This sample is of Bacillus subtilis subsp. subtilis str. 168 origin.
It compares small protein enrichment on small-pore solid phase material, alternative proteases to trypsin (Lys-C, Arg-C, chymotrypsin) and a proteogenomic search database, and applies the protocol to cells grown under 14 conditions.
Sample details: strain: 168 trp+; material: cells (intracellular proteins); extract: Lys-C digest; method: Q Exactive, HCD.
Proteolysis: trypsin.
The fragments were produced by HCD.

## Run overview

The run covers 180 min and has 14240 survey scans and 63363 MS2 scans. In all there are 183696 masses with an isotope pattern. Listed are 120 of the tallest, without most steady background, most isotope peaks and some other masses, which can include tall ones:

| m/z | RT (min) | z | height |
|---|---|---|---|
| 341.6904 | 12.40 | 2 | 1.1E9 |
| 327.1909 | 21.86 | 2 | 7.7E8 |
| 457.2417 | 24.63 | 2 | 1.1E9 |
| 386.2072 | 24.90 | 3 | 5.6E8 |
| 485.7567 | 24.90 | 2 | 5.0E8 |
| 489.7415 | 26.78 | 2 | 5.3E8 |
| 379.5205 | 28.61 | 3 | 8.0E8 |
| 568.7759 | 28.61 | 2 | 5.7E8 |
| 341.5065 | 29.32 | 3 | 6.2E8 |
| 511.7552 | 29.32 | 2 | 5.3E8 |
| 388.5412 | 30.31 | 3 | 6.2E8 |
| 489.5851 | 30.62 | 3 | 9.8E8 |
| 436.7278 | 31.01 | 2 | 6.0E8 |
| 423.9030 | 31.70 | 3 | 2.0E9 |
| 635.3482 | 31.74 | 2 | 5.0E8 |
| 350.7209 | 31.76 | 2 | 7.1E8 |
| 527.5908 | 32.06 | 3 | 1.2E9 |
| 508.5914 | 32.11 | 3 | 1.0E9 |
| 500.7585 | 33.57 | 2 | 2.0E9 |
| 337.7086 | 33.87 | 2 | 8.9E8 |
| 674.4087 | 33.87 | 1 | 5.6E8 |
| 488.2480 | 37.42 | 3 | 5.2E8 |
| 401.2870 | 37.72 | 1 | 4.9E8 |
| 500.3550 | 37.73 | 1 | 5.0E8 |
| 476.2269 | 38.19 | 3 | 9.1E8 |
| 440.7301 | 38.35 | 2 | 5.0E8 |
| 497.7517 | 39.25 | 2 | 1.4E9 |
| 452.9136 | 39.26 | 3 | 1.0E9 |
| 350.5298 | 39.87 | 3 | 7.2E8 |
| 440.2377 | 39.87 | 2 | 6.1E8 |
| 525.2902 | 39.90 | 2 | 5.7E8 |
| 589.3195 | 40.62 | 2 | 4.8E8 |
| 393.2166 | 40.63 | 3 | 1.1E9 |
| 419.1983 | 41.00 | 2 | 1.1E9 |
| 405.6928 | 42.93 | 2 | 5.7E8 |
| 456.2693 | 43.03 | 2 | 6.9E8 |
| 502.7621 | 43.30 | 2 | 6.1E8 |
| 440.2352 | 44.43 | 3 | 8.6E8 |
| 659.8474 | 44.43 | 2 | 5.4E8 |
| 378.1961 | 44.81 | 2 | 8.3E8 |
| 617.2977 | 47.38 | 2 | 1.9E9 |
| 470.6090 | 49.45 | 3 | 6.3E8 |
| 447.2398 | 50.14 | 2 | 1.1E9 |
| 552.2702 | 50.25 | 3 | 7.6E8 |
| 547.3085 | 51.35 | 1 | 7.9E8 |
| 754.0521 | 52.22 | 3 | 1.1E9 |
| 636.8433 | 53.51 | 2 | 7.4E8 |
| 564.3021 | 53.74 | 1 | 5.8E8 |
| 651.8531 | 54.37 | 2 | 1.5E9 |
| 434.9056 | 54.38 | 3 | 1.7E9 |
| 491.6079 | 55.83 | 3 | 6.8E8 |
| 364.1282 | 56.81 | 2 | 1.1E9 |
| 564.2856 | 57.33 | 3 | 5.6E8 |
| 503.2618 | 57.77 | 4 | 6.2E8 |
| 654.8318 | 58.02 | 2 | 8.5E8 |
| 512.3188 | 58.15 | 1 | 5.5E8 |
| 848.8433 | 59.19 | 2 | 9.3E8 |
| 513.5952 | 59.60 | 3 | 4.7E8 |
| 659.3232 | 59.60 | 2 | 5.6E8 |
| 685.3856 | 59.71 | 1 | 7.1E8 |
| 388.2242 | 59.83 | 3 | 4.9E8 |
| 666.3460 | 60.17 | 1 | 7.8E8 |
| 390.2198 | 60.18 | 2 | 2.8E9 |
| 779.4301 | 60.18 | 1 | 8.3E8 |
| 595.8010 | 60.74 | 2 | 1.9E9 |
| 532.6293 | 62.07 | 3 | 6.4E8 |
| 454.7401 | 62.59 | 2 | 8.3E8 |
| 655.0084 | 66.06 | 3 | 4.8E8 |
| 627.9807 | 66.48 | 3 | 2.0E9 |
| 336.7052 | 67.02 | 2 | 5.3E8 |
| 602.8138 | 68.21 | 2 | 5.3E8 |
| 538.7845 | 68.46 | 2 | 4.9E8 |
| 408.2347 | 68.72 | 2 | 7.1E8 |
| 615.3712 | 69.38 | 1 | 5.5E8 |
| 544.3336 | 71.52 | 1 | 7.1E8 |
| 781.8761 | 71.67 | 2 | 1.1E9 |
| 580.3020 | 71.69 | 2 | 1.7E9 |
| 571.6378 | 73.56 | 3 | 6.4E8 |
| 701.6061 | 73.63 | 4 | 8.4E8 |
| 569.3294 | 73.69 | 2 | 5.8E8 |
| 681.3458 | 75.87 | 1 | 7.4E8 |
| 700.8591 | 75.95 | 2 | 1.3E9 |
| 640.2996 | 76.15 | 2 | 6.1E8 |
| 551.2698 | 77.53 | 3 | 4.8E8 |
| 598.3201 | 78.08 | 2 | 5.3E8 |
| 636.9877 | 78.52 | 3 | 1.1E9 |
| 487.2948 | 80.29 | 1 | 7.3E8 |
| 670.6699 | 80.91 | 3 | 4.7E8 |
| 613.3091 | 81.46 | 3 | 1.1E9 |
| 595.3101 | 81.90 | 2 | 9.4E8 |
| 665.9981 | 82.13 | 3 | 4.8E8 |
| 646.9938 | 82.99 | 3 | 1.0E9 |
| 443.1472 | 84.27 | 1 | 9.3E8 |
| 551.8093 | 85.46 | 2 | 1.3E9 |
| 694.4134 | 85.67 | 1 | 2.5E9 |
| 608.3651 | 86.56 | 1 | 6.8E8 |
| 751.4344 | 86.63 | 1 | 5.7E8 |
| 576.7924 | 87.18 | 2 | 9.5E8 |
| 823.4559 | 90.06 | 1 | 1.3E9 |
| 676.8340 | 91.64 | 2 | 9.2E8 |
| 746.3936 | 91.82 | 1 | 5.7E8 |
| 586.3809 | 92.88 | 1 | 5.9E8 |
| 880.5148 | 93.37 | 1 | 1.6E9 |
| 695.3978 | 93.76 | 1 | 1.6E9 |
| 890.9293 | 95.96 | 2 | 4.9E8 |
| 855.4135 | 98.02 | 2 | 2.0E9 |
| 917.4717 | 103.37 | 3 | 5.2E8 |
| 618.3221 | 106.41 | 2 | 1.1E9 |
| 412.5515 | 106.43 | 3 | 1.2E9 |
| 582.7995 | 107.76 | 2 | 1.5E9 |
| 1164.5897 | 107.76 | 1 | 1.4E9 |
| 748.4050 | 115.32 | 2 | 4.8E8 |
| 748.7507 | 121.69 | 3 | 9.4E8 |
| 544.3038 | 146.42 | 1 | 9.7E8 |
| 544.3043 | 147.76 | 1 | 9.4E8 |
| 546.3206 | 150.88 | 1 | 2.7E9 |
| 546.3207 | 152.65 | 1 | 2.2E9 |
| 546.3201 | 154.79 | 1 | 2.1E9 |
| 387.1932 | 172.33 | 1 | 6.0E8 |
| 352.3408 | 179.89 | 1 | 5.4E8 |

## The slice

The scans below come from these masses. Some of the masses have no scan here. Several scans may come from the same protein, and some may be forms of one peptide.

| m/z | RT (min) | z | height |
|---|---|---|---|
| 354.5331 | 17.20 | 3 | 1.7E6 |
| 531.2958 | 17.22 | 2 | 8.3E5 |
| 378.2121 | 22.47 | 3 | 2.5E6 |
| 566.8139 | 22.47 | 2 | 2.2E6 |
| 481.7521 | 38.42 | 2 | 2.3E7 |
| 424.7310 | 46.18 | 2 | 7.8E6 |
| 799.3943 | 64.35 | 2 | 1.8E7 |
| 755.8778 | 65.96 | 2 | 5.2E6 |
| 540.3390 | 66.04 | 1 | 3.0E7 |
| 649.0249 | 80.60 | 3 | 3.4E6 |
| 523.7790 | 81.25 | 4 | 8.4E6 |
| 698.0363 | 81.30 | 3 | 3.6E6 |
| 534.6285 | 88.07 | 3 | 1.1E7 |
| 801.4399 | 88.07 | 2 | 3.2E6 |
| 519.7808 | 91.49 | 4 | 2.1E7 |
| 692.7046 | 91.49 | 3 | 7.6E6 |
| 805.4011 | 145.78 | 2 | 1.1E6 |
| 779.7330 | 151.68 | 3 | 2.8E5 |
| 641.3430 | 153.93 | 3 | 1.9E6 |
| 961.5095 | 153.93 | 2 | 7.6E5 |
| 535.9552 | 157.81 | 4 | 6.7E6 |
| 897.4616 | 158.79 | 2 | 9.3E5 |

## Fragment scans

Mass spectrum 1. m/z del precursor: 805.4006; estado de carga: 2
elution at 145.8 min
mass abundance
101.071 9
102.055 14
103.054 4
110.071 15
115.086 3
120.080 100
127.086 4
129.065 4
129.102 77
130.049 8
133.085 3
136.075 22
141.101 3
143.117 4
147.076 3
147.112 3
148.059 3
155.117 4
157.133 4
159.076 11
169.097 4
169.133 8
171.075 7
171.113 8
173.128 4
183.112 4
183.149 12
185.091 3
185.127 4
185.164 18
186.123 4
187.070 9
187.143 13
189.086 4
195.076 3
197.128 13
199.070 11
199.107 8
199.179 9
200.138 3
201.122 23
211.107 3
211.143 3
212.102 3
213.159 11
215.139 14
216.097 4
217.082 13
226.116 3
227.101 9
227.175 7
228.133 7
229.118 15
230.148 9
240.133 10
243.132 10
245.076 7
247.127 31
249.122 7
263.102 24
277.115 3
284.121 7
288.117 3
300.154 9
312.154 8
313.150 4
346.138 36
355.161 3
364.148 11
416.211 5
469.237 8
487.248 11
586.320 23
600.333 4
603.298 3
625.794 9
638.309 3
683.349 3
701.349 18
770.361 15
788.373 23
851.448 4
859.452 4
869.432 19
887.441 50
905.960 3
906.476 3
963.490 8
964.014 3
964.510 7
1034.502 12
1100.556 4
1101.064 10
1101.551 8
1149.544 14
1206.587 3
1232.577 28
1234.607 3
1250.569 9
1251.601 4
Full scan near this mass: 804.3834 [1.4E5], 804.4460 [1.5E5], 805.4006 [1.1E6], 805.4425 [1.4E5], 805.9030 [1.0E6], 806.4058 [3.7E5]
Fragment ions:
m/z 247.127: y2+
m/z 187.070: b2+
m/z 288.117: b3+
m/z 416.211: b4+
m/z 487.248: b5+
m/z 586.320: b6+
m/z 788.373: b8+
m/z 887.441: b9+
m/z 1034.502: b10+
m/z 1149.544: b11+
m/z 625.794: b12++
m/z 229.118: y2-H2O+
m/z 469.237: b5-H2O+
m/z 770.361: b8-H2O+
m/z 869.432: b9-H2O+
m/z 1232.577: b12-H2O+
m/z 159.076: a2+
m/z 859.452: a9+
m/z 346.138: int. FDT-H2O
m/z 364.148: int. FDT
m/z 120.080: F immonium
Plausible peptides:
#1 DATKAVDSVFDTILD (99%)

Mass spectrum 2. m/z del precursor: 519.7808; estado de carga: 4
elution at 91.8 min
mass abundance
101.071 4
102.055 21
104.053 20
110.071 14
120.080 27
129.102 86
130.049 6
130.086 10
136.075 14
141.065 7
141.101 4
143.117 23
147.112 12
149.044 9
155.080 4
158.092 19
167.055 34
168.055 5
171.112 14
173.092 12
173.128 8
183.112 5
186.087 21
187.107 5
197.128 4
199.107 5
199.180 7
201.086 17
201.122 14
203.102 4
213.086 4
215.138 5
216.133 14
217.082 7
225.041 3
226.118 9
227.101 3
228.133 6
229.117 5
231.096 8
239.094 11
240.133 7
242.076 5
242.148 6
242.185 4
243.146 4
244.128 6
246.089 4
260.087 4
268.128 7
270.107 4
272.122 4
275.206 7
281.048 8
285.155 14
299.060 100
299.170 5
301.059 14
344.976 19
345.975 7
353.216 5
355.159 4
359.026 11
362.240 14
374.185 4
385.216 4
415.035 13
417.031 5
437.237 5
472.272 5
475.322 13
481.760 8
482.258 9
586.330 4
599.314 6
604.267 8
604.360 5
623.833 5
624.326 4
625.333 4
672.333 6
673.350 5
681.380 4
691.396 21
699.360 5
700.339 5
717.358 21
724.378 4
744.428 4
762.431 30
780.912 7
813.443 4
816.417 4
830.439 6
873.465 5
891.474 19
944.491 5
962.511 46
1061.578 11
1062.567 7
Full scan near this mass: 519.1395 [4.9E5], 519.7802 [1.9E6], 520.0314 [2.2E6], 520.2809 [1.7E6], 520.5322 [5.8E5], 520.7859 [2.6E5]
Fragment ions:
m/z 147.112: y1+
m/z 275.206: y2+
m/z 362.240: y3+
m/z 475.322: y4+
m/z 604.360: y5+
m/z 691.396: y6+
m/z 762.431: y7+
m/z 891.474: y8+
m/z 962.511: y9+
m/z 481.760: y9++
m/z 1061.578: y10+
m/z 623.833: y12++
m/z 246.089: b2+
m/z 374.185: b3+
m/z 604.267: b5+
m/z 717.358: b6+
m/z 830.439: b7+
m/z 944.491: b8+
m/z 129.102: y1-H2O+
m/z 130.086: y1-NH3+
m/z 744.428: y7-H2O+
m/z 873.465: y8-H2O+
m/z 437.237: y8-H2O++
m/z 229.117: b4-H2O++
m/z 700.339: b6-NH3+
m/z 242.148: int. AVA
m/z 272.122: int. AEA
m/z 285.155: int. NAV
m/z 299.170: int. INA
m/z 472.272: int. KTEL
m/z 102.055: E immonium
m/z 104.053: M immonium
m/z 482.258: y9++ isotope
Plausible peptides:
#1 MNKTELINAVAEASELSKK (99%)

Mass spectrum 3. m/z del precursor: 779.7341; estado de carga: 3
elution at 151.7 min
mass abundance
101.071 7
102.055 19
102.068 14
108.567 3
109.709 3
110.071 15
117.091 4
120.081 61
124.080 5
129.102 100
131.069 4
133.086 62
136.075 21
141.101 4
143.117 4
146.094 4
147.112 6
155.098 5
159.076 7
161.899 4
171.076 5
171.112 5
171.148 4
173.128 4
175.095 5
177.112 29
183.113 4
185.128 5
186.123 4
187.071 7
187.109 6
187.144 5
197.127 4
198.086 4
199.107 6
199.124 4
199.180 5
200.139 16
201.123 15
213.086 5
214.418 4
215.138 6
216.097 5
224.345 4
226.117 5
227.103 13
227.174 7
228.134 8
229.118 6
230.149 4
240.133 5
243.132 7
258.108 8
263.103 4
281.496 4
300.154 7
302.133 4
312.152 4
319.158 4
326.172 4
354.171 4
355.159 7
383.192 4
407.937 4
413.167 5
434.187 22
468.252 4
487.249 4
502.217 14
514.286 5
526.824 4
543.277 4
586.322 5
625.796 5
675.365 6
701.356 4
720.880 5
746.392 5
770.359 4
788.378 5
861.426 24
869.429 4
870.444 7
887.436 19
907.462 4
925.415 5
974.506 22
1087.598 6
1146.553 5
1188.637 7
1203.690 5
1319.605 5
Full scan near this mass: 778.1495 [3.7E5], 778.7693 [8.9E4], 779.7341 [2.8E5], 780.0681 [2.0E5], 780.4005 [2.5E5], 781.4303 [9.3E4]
Against scan 1, the neutral mass is about 727.39 Da heavier. Recurring here: that scan's b2+, b5+, b6+, b8+, b9+ and b12++. Moved by the same mass: that scan's y2+ to 974.506 (y9+ here).
Fragment ions:
m/z 147.112: y1+
m/z 319.158: y3+
m/z 434.187: y4+
m/z 675.365: y6+
m/z 746.392: y7+
m/z 861.426: y8+
m/z 974.506: y9+
m/z 1087.598: y10+
m/z 1188.637: y11+
m/z 187.071: b2+
m/z 487.249: b5+
m/z 586.322: b6+
m/z 701.356: b7+
m/z 788.378: b8+
m/z 887.436: b9+
m/z 625.796: b12++
m/z 129.102: y1-H2O+
m/z 302.133: y3-NH3+
m/z 770.359: b8-H2O+
m/z 869.429: b9-H2O+
m/z 159.076: a2+
m/z 300.154: int. LDA
m/z 120.081: F immonium
Plausible peptides:
#1 DATKAVDSVFDTILDALKN[Deamidated]GDK (98%)

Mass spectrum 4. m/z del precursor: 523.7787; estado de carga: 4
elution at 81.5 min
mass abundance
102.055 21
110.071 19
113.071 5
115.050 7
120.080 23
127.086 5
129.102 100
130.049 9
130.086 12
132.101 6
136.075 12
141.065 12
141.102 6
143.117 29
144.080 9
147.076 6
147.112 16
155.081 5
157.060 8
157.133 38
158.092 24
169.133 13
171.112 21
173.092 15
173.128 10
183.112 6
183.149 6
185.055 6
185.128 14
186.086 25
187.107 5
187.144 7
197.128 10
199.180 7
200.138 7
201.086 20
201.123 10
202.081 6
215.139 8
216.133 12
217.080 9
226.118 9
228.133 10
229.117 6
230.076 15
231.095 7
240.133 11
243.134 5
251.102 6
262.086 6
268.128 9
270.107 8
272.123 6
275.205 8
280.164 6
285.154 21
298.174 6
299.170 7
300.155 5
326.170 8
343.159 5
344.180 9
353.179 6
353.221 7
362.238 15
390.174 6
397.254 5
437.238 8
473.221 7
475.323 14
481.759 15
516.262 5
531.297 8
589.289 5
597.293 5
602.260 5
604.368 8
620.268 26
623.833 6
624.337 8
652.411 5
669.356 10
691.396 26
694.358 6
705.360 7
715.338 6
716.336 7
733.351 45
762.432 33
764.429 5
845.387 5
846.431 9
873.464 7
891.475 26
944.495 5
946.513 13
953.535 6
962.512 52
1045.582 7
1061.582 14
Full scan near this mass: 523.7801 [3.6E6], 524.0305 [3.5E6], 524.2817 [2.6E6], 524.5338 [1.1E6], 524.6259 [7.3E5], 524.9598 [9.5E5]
Compared with scan 2, the neutral mass is about 15.99 Da heavier. Recurring here: that scan's y5+, y6+, y7+, y8+, y9+, y9++, y10+ and y12++. Moved by the same mass: scan 2's b2+ to 262.086, b3+ to 390.174, b5+ to 620.268, b6+ to 733.351, b7+ to 846.431.
Fragment ions:
m/z 147.112: y1+
m/z 275.205: y2+
m/z 362.238: y3+
m/z 475.323: y4+
m/z 604.368: y5+
m/z 691.396: y6+
m/z 762.432: y7+
m/z 891.475: y8+
m/z 962.512: y9+
m/z 481.759: y9++
m/z 1061.582: y10+
m/z 531.297: y10++
m/z 623.833: y12++
m/z 262.086: b2+
m/z 390.174: b3+
m/z 620.268: b5+
m/z 733.351: b6+
m/z 846.431: b7+
m/z 516.262: b9++
m/z 129.102: y1-H2O+
m/z 130.086: y1-NH3+
m/z 873.464: y8-H2O+
m/z 437.238: y8-H2O++
m/z 944.495: y9-H2O+
m/z 473.221: b4-H2O+
m/z 602.260: b5-H2O+
m/z 669.356: b6-CH4SO+
m/z 715.338: b6-H2O+
m/z 705.360: a6+
m/z 272.123: int. AEA
m/z 285.154: int. NAV
m/z 299.170: int. INA
m/z 300.155: int. VAE
m/z 326.170: int. TEL-H2O
m/z 344.180: int. TEL
m/z 102.055: E immonium
m/z 624.337: y12++ isotope
Plausible peptides:
#1 M[Oxidation]NKTELINAVAEASELSKK (99%)

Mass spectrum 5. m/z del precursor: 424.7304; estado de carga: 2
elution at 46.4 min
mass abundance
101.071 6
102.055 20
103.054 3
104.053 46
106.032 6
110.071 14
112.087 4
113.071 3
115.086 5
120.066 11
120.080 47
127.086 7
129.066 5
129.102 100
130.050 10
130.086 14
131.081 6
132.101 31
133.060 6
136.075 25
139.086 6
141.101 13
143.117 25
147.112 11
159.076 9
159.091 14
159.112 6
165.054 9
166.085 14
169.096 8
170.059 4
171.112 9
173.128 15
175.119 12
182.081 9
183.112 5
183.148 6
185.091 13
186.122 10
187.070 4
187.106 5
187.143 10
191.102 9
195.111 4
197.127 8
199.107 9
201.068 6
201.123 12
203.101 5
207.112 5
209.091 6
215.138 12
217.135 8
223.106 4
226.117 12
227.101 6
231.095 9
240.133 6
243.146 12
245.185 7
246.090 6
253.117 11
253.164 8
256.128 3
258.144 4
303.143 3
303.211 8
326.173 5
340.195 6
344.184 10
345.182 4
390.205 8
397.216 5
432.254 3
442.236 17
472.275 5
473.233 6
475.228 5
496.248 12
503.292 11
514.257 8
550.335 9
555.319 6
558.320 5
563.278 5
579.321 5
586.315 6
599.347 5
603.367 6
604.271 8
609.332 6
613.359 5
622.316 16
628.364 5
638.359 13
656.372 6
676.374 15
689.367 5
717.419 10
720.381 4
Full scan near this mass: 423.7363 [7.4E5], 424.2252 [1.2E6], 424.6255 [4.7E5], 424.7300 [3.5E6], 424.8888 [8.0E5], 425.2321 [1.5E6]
Fragment ions:
m/z 132.101: y1+
m/z 245.185: y2+
m/z 603.367: y5+
m/z 246.090: b2+
m/z 475.228: b4+
m/z 604.271: b5+
m/z 102.055: E immonium
m/z 104.053: M immonium
Plausible peptides:
#1 MNKTELI (65%)

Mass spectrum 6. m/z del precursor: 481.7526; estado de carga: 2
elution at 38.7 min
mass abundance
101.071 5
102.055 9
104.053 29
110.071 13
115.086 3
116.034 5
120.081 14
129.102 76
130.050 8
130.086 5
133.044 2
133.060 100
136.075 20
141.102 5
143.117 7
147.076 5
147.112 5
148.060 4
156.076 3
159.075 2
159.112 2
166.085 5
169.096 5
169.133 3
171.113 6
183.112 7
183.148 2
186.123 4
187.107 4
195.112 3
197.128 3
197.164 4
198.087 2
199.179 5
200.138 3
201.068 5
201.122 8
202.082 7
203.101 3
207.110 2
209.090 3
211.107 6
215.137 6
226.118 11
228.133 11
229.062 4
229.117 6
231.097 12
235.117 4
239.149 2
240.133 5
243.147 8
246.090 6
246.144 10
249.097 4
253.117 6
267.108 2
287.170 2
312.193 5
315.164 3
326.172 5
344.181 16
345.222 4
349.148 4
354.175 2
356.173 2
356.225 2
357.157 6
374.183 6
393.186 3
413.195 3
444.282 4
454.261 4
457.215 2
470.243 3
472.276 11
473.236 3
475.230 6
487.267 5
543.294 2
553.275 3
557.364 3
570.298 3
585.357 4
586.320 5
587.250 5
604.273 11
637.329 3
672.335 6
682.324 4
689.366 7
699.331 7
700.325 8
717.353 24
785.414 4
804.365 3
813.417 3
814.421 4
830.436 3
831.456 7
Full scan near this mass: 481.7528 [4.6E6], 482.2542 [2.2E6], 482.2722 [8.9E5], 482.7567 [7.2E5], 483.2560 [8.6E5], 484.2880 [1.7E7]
Relative to scan 2, the neutral mass is about 1113.60 Da lighter. Shared peaks include that scan's b2+, b3+, b5+, b6+ and b7+.
Fragment ions:
m/z 133.060: y1+
m/z 246.144: y2+
m/z 831.456: y7+
m/z 246.090: b2+
m/z 374.183: b3+
m/z 475.230: b4+
m/z 604.273: b5+
m/z 717.353: b6+
m/z 830.436: b7+
m/z 116.034: y1-NH3+
m/z 228.133: y2-H2O+
m/z 229.117: y2-NH3+
m/z 814.421: y7-NH3+
m/z 229.062: b2-NH3+
m/z 356.173: b3-H2O+
m/z 357.157: b3-NH3+
m/z 457.215: b4-H2O+
m/z 587.250: b5-NH3+
m/z 700.325: b6-NH3+
m/z 813.417: b7-NH3+
m/z 689.366: a6+
m/z 473.236: parent-NH3++
m/z 326.172: int. TEL-H2O
m/z 344.181: int. TEL
m/z 472.276: int. KTEL
m/z 102.055: E immonium
m/z 104.053: M immonium
Plausible peptides:
#1 MNKTELIN (99%)

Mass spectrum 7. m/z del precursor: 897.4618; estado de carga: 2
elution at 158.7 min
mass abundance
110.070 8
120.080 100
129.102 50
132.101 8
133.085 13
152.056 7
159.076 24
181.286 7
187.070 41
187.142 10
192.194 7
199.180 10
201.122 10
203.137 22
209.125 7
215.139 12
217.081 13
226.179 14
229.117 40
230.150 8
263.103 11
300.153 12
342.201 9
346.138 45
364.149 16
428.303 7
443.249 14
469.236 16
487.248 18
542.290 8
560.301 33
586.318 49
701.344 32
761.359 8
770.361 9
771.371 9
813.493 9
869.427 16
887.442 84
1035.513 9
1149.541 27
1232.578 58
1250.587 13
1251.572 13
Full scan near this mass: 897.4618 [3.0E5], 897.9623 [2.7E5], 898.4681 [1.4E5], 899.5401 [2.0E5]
Compared with scan 1, this peptide measures about 184.12 Da heavier. Shared peaks include that scan's b2+, b5+, b6+, b9+ and b11+.
Fragment ions:
m/z 132.101: y1+
m/z 203.137: y2+
m/z 187.070: b2+
m/z 487.248: b5+
m/z 586.318: b6+
m/z 701.344: b7+
m/z 887.442: b9+
m/z 1149.541: b11+
m/z 1250.587: b12+
m/z 300.153: y3-H2O+
m/z 469.236: b5-H2O+
m/z 770.361: b8-H2O+
m/z 869.427: b9-H2O+
m/z 1232.578: b12-H2O+
m/z 159.076: a2+
m/z 187.142: int. TI-CO
m/z 201.122: int. LD-CO
m/z 215.139: int. TI
m/z 217.081: int. DT
m/z 229.117: int. LD
m/z 230.150: int. TK
m/z 263.103: int. FD
m/z 342.201: int. ILD
m/z 346.138: int. FDT-H2O
m/z 364.149: int. FDT
m/z 443.249: int. DTIL
m/z 120.080: F immonium
Plausible peptides:
#1 DATKAVDSVFDTILDAL (99%)

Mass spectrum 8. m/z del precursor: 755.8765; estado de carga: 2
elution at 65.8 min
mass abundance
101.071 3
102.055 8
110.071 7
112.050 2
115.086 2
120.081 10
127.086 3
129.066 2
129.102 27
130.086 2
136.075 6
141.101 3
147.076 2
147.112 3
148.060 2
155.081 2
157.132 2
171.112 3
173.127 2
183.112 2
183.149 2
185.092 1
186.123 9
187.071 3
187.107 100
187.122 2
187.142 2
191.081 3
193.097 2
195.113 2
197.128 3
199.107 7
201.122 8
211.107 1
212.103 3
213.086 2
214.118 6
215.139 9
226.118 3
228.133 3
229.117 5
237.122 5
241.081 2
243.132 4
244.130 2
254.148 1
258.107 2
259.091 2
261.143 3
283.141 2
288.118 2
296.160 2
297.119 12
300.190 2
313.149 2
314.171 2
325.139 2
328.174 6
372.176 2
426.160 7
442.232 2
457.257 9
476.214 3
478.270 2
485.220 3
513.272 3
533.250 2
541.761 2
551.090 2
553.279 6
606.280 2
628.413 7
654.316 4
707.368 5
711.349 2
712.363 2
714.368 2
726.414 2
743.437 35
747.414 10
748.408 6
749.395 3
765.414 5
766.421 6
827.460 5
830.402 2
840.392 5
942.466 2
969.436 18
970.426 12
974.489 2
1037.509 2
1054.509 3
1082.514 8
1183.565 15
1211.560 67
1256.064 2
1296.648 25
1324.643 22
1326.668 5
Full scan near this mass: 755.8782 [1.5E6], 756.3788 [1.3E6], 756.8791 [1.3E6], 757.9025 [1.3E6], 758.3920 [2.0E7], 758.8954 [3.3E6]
Fragment ions:
m/z 187.107: y2+
m/z 300.190: y3+
m/z 1183.565: y11+
m/z 328.174: b3+
m/z 553.279: b5+
m/z 711.349: b7+
m/z 840.392: b8+
m/z 969.436: b9+
m/z 485.220: b9++
m/z 1082.514: b10+
m/z 541.761: b10++
m/z 1211.560: b11+
m/z 606.280: b11++
m/z 1324.643: b12+
m/z 476.214: b9-H2O++
m/z 533.250: b10-NH3++
m/z 654.316: b12-NH3++
m/z 1296.648: a12+
m/z 187.071: int. GE
m/z 212.103: int. NP
m/z 215.139: int. EI-CO
m/z 226.118: int. PQ
m/z 241.081: int. EE-H2O
m/z 243.132: int. EI
m/z 259.091: int. EE
m/z 288.118: int. TGE
m/z 372.176: int. EEI
m/z 101.071: Q immonium
m/z 102.055: E immonium
Plausible peptides:
#1 GRNPQTGEEIEIPA (99%)

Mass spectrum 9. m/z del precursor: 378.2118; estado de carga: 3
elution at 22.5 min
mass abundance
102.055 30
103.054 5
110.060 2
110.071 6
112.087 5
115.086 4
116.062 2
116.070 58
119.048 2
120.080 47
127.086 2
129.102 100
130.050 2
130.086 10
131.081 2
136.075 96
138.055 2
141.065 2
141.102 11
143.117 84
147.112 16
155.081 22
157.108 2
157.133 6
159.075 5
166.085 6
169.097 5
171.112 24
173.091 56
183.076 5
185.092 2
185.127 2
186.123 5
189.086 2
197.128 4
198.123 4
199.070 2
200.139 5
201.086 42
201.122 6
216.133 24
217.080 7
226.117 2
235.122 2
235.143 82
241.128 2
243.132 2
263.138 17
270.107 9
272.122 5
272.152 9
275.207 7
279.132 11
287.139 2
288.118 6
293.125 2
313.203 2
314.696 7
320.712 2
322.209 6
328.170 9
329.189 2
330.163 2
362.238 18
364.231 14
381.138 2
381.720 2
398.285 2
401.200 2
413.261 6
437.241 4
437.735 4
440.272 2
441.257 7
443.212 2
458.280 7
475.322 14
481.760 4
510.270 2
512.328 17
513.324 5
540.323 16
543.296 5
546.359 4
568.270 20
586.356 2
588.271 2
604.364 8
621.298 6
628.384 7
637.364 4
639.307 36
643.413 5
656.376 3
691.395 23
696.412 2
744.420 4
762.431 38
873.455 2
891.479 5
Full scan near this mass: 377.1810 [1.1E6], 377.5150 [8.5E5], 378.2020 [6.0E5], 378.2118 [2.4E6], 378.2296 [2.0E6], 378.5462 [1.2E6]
Compared with scan 2, this peptide measures about 943.48 Da lighter. Shared peaks include scan 2's y2+, y3+, y4+, y5+, y6+, y7+, y8+ and y9++.
Fragment ions:
m/z 147.112: y1+
m/z 275.207: y2+
m/z 362.238: y3+
m/z 475.322: y4+
m/z 604.364: y5+
m/z 691.395: y6+
m/z 762.431: y7+
m/z 381.720: y7++
m/z 891.479: y8+
m/z 481.760: y9++
m/z 171.112: b2+
m/z 129.102: y1-H2O+
m/z 130.086: y1-NH3+
m/z 586.356: y5-H2O+
m/z 744.420: y7-H2O+
m/z 143.117: a2+
m/z 270.107: int. EAS-H2O
m/z 272.122: int. AEA
m/z 288.118: int. EAS
m/z 330.163: int. SEL
m/z 401.200: int. ASEL
m/z 102.055: E immonium
Plausible peptides:
#1 AVAEASELSKK (99%)

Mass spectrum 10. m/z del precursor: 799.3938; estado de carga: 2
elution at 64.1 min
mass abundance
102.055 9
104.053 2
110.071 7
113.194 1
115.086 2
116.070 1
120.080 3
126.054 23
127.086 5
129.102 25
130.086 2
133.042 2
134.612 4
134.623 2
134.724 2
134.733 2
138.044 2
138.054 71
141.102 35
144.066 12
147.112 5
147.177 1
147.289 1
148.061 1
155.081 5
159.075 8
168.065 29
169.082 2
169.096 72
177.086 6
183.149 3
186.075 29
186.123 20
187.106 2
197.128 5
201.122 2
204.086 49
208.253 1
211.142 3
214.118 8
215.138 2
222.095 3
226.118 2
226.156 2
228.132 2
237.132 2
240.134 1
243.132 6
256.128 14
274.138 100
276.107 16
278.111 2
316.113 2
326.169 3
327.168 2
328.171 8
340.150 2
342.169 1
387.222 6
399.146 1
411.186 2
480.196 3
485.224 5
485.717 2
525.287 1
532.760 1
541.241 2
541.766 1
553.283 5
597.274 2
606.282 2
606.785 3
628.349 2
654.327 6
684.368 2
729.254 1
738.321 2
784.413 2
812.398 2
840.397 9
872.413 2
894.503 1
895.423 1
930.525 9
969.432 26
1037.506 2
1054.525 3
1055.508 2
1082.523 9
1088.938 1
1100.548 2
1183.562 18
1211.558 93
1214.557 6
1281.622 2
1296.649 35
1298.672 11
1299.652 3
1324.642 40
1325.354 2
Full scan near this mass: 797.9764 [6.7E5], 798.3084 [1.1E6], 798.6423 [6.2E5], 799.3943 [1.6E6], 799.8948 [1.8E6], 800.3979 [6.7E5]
Compared with scan 8, this peptide measures about 87.03 Da heavier. Shared peaks include that scan's b8+, b9+, b9++, b10+, b10++, b11+, b11++ and b12+. Shifted by that mass: scan 8's y2+ to 274.138 (y3+ here), y3+ to 387.222 (y4+ here).
Fragment ions:
m/z 177.086: y2+
m/z 274.138: y3+
m/z 387.222: y4+
m/z 328.171: b3+
m/z 553.283: b5+
m/z 654.327: b6+
m/z 840.397: b8+
m/z 969.432: b9+
m/z 485.224: b9++
m/z 1082.523: b10+
m/z 541.766: b10++
m/z 1211.558: b11+
m/z 606.282: b11++
m/z 1324.642: b12+
m/z 159.075: y2-H2O+
m/z 256.128: y3-H2O+
m/z 532.760: b10-H2O++
m/z 597.274: b11-H2O++
m/z 525.287: a5+
m/z 812.398: a8+
m/z 1054.525: a10+
m/z 1183.562: a11+
m/z 1296.649: a12+
m/z 316.113: int. GEE
m/z 102.055: E immonium
m/z 606.785: b11++ isotope
Plausible peptides:
#1 GRNPQTGEEIEIPAS (99%)

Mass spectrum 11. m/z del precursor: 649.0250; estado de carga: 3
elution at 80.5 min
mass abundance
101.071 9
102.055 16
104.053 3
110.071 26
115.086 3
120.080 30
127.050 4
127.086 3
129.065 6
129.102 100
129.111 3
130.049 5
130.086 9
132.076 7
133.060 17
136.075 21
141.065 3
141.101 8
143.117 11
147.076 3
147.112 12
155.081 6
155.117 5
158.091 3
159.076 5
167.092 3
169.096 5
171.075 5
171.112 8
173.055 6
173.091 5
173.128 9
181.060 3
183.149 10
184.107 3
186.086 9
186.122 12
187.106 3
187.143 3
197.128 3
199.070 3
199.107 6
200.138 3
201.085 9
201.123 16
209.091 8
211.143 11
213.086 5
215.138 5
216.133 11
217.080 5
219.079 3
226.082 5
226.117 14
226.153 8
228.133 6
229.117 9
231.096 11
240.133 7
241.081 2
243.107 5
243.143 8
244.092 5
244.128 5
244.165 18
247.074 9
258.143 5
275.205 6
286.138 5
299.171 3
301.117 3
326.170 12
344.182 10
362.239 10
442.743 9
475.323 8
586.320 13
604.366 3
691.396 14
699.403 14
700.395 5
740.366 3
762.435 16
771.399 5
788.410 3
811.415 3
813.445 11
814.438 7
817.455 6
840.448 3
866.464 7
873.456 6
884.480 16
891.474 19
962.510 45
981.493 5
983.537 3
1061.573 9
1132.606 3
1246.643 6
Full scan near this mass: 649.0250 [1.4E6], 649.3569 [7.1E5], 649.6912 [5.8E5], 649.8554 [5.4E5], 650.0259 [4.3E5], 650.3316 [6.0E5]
Against scan 2, the neutral mass is about 131.04 Da lighter. The peaks in common include scan 2's y3+, y4+, y5+, y6+, y7+, y8+, y9+ and y10+. Shifted by that mass: scan 2's b3+ to 243.143 (b2+ here), b6+ to 586.320 (b5+ here), b7+ to 699.403 (b6+ here), b8+ to 813.445 (b7+ here).
Fragment ions:
m/z 147.112: y1+
m/z 275.205: y2+
m/z 362.239: y3+
m/z 475.323: y4+
m/z 604.366: y5+
m/z 691.396: y6+
m/z 762.435: y7+
m/z 891.474: y8+
m/z 962.510: y9+
m/z 1061.573: y10+
m/z 1132.606: y11+
m/z 1246.643: y12+
m/z 243.143: b2+
m/z 586.320: b5+
m/z 699.403: b6+
m/z 813.445: b7+
m/z 884.480: b8+
m/z 442.743: b8++
m/z 983.537: b9+
m/z 129.102: y1-H2O+
m/z 130.086: y1-NH3+
m/z 873.456: y8-H2O+
m/z 226.117: b2-NH3+
m/z 866.464: b8-H2O+
m/z 299.171: int. INA
m/z 326.170: int. TEL-H2O
m/z 344.182: int. TEL
m/z 102.055: E immonium
Plausible peptides:
#1 NKTELINAVAEASELSKK (99%)

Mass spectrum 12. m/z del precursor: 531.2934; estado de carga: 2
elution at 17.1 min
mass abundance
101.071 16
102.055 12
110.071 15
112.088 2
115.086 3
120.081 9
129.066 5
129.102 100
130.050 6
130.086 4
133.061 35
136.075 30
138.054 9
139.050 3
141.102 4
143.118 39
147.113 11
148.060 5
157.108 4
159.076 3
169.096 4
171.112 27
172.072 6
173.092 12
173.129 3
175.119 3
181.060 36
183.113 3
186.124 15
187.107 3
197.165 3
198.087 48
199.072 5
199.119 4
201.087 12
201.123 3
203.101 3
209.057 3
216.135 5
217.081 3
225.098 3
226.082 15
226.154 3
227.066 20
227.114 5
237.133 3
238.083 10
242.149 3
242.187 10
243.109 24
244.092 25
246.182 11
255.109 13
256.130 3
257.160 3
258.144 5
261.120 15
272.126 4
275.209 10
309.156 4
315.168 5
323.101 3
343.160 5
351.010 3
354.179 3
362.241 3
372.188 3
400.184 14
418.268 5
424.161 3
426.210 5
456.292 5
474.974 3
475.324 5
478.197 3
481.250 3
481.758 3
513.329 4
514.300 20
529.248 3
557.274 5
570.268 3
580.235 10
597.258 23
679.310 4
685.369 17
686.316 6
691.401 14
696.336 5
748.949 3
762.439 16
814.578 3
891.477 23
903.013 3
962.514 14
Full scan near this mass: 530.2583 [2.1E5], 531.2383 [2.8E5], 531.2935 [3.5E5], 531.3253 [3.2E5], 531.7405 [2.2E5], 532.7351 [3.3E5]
Relative to scan 9, the neutral mass is about 71.04 Da lighter. The peaks in common include scan 9's y1+, y2+, y3+, y4+, y6+, y7+, y8+ and y9++.
Fragment ions:
m/z 147.113: y1+
m/z 275.209: y2+
m/z 362.241: y3+
m/z 475.324: y4+
m/z 691.401: y6+
m/z 762.439: y7+
m/z 891.477: y8+
m/z 962.514: y9+
m/z 481.758: y9++
m/z 171.112: b2+
m/z 129.102: y1-H2O+
m/z 130.086: y1-NH3+
m/z 143.118: a2+
m/z 102.055: E immonium
Plausible peptides:
#1 VAEASELSKK (99%)

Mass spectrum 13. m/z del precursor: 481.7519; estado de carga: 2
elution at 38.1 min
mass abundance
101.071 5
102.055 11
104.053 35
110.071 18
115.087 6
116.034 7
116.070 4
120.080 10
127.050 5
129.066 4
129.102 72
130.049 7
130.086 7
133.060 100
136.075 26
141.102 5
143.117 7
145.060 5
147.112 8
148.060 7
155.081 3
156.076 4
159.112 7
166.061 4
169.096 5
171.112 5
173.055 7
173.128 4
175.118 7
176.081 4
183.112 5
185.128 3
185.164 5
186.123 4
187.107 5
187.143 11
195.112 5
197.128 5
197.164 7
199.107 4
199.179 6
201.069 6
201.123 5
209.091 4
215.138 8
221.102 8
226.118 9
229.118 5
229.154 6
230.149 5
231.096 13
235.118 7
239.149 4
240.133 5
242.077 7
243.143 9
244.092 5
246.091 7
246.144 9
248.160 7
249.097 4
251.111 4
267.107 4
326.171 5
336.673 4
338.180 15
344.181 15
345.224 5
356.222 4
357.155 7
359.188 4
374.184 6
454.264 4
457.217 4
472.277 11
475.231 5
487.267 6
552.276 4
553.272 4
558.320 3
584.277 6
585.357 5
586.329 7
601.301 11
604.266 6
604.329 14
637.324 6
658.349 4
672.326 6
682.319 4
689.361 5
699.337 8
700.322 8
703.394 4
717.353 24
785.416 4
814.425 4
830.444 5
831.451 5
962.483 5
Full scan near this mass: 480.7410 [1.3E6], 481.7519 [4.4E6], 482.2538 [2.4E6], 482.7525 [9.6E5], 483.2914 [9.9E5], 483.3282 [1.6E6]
The same precursor as scan 6. Recurring here: that scan's b3+, b4+, b5+, b6+, b7+, y1+, y2+ and y7+.
Fragment ions:
m/z 133.060: y1+
m/z 246.144: y2+
m/z 831.451: y7+
m/z 246.091: b2+
m/z 374.184: b3+
m/z 475.231: b4+
m/z 604.266: b5+
m/z 717.353: b6+
m/z 359.188: b6++
m/z 830.444: b7+
m/z 116.034: y1-NH3+
m/z 229.118: y2-NH3+
m/z 814.425: y7-NH3+
m/z 357.155: b3-NH3+
m/z 457.217: b4-H2O+
m/z 699.337: b6-H2O+
m/z 700.322: b6-NH3+
m/z 689.361: a6+
m/z 326.171: int. TEL-H2O
m/z 344.181: int. TEL
m/z 472.277: int. KTEL
m/z 102.055: E immonium
m/z 104.053: M immonium
Plausible peptides:
#1 MNKTELIN (99%)

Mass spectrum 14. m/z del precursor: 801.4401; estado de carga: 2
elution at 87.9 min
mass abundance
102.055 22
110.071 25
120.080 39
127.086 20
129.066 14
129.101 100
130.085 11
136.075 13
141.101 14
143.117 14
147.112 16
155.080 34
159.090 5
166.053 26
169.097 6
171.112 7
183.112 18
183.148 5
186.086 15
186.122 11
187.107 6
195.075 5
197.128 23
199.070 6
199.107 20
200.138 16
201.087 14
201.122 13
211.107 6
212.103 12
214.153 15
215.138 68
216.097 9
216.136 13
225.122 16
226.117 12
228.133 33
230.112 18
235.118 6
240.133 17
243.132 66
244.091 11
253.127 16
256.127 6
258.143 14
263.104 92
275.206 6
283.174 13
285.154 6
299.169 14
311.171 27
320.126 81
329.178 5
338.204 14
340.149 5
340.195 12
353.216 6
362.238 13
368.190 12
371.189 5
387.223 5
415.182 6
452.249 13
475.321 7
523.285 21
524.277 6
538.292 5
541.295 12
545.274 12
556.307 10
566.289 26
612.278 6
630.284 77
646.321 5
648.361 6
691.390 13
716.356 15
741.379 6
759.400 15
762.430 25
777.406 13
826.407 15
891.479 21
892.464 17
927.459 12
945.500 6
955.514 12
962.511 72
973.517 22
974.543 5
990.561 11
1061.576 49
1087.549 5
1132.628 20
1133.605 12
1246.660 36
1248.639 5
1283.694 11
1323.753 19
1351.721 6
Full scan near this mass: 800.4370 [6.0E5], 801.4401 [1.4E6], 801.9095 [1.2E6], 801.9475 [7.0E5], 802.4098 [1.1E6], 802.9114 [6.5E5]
Against scan 11, this peptide measures about 343.19 Da lighter. The peaks in common include scan 11's y3+, y4+, y6+, y7+, y8+, y9+, y10+ and y12+. Shifted by that mass: that scan's b5+ to 243.132 (b2+ here), b8+ to 541.295 (b5+ here).
Fragment ions:
m/z 147.112: y1+
m/z 275.206: y2+
m/z 362.238: y3+
m/z 475.321: y4+
m/z 691.390: y6+
m/z 762.430: y7+
m/z 891.479: y8+
m/z 962.511: y9+
m/z 1061.576: y10+
m/z 1246.660: y12+
m/z 243.132: b2+
m/z 541.295: b5+
m/z 129.101: y1-H2O+
m/z 130.085: y1-NH3+
m/z 225.122: b2-H2O+
m/z 338.204: b3-H2O+
m/z 452.249: b4-H2O+
m/z 523.285: b5-H2O+
m/z 102.055: a1+
m/z 215.138: a2+
m/z 285.154: int. NAV
m/z 299.169: int. INA
m/z 371.189: int. AVAE
Plausible peptides:
#1 ELINAVAEASELSKK (99%)

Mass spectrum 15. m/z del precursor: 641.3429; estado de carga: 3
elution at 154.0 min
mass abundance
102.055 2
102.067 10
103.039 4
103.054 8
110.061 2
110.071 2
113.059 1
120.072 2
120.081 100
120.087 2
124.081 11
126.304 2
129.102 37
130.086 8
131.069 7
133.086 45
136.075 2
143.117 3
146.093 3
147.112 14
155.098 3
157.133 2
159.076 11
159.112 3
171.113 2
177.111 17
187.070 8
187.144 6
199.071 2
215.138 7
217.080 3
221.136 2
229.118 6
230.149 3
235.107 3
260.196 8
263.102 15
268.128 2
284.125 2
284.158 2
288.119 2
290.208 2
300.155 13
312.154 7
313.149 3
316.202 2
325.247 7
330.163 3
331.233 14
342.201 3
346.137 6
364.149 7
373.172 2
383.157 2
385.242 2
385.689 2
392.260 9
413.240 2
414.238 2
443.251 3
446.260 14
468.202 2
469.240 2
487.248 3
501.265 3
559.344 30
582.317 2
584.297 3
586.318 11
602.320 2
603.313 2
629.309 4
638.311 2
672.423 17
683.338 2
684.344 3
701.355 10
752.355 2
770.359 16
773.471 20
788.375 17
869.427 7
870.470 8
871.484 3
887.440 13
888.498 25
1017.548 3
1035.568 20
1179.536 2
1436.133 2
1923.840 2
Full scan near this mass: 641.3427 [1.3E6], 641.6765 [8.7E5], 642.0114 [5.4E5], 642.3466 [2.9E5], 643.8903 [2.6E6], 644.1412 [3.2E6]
Compared with scan 7, this peptide measures about 128.10 Da heavier. Recurring here: scan 7's b2+, b5+, b6+, b7+ and b9+. Shifted by that mass: that scan's y1+ to 260.196 (y2+ here), y2+ to 331.233 (y3+ here).
Fragment ions:
m/z 147.112: y1+
m/z 260.196: y2+
m/z 331.233: y3+
m/z 446.260: y4+
m/z 559.344: y5+
m/z 672.423: y6+
m/z 773.471: y7+
m/z 888.498: y8+
m/z 1035.568: y9+
m/z 187.070: b2+
m/z 288.119: b3+
m/z 487.248: b5+
m/z 586.318: b6+
m/z 701.355: b7+
m/z 788.375: b8+
m/z 887.440: b9+
m/z 129.102: y1-H2O+
m/z 130.086: y1-NH3+
m/z 871.484: y8-NH3+
m/z 1017.548: y9-H2O+
m/z 469.240: b5-H2O+
m/z 683.338: b7-H2O+
m/z 770.359: b8-H2O+
m/z 385.689: b8-H2O++
m/z 869.427: b9-H2O+
m/z 159.076: a2+
m/z 143.117: int. AV-CO
m/z 171.113: int. AV
m/z 187.144: int. TI-CO
m/z 199.071: int. DT-H2O
m/z 215.138: int. TI
m/z 217.080: int. DT
m/z 229.118: int. LD
m/z 230.149: int. TK
m/z 235.107: int. FD-CO
m/z 263.102: int. FD
m/z 300.155: int. LDA
m/z 312.154: int. DTI-H2O
m/z 330.163: int. DTI
m/z 342.201: int. ILD
m/z 346.137: int. FDT-H2O
m/z 364.149: int. FDT
m/z 373.172: int. AVDS
m/z 413.240: int. ILDA
m/z 443.251: int. DTIL
m/z 120.081: F immonium
Plausible peptides:
#1 DATKAVDSVFDTILDALK (99%)

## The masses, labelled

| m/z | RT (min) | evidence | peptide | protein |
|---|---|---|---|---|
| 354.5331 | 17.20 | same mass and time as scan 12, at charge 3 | VAEASELSKK | hbs |
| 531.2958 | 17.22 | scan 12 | VAEASELSKK | hbs |
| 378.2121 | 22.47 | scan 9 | AVAEASELSKK | hbs |
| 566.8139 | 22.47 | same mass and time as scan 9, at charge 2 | AVAEASELSKK | hbs |
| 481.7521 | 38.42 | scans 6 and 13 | MNKTELIN | hbs |
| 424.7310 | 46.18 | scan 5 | MNKTELI (uncertain) | hbs (or a close relative), if the peptide is right |
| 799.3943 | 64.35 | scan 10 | GRNPQTGEEIEIPAS | hbs |
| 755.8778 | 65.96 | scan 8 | GRNPQTGEEIEIPA | hbs |
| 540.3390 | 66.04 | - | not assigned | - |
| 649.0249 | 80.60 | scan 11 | NKTELINAVAEASELSKK | hbs |
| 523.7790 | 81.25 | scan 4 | M[Oxidation]NKTELINAVAEASELSKK | hbs |
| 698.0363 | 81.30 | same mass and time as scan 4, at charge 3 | M[Oxidation]NKTELINAVAEASELSKK | hbs |
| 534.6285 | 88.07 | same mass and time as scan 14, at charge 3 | ELINAVAEASELSKK | hbs |
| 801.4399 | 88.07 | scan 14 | ELINAVAEASELSKK | hbs |
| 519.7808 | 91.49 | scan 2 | MNKTELINAVAEASELSKK | hbs |
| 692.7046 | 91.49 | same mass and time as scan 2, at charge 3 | MNKTELINAVAEASELSKK | hbs |
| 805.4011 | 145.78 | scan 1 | DATKAVDSVFDTILD | hbs |
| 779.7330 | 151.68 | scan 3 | DATKAVDSVFDTILDALKN[Deamidated]GDK | hbs |
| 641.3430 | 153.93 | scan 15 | DATKAVDSVFDTILDALK | hbs |
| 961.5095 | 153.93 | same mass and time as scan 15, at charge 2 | DATKAVDSVFDTILDALK | hbs |
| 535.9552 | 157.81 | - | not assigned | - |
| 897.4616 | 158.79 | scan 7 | DATKAVDSVFDTILDAL | hbs |

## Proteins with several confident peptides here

- Scans 1, 2, 3, 4, 6, 7, 8, 9, 10, 11, 12, 13, 14 and 15: 12 peptides of DNA-binding protein HU 1 (hbs, P08821). These scans cover residues 1-41 and 60-74 of its 92 residues. Scan 5 may belong here too.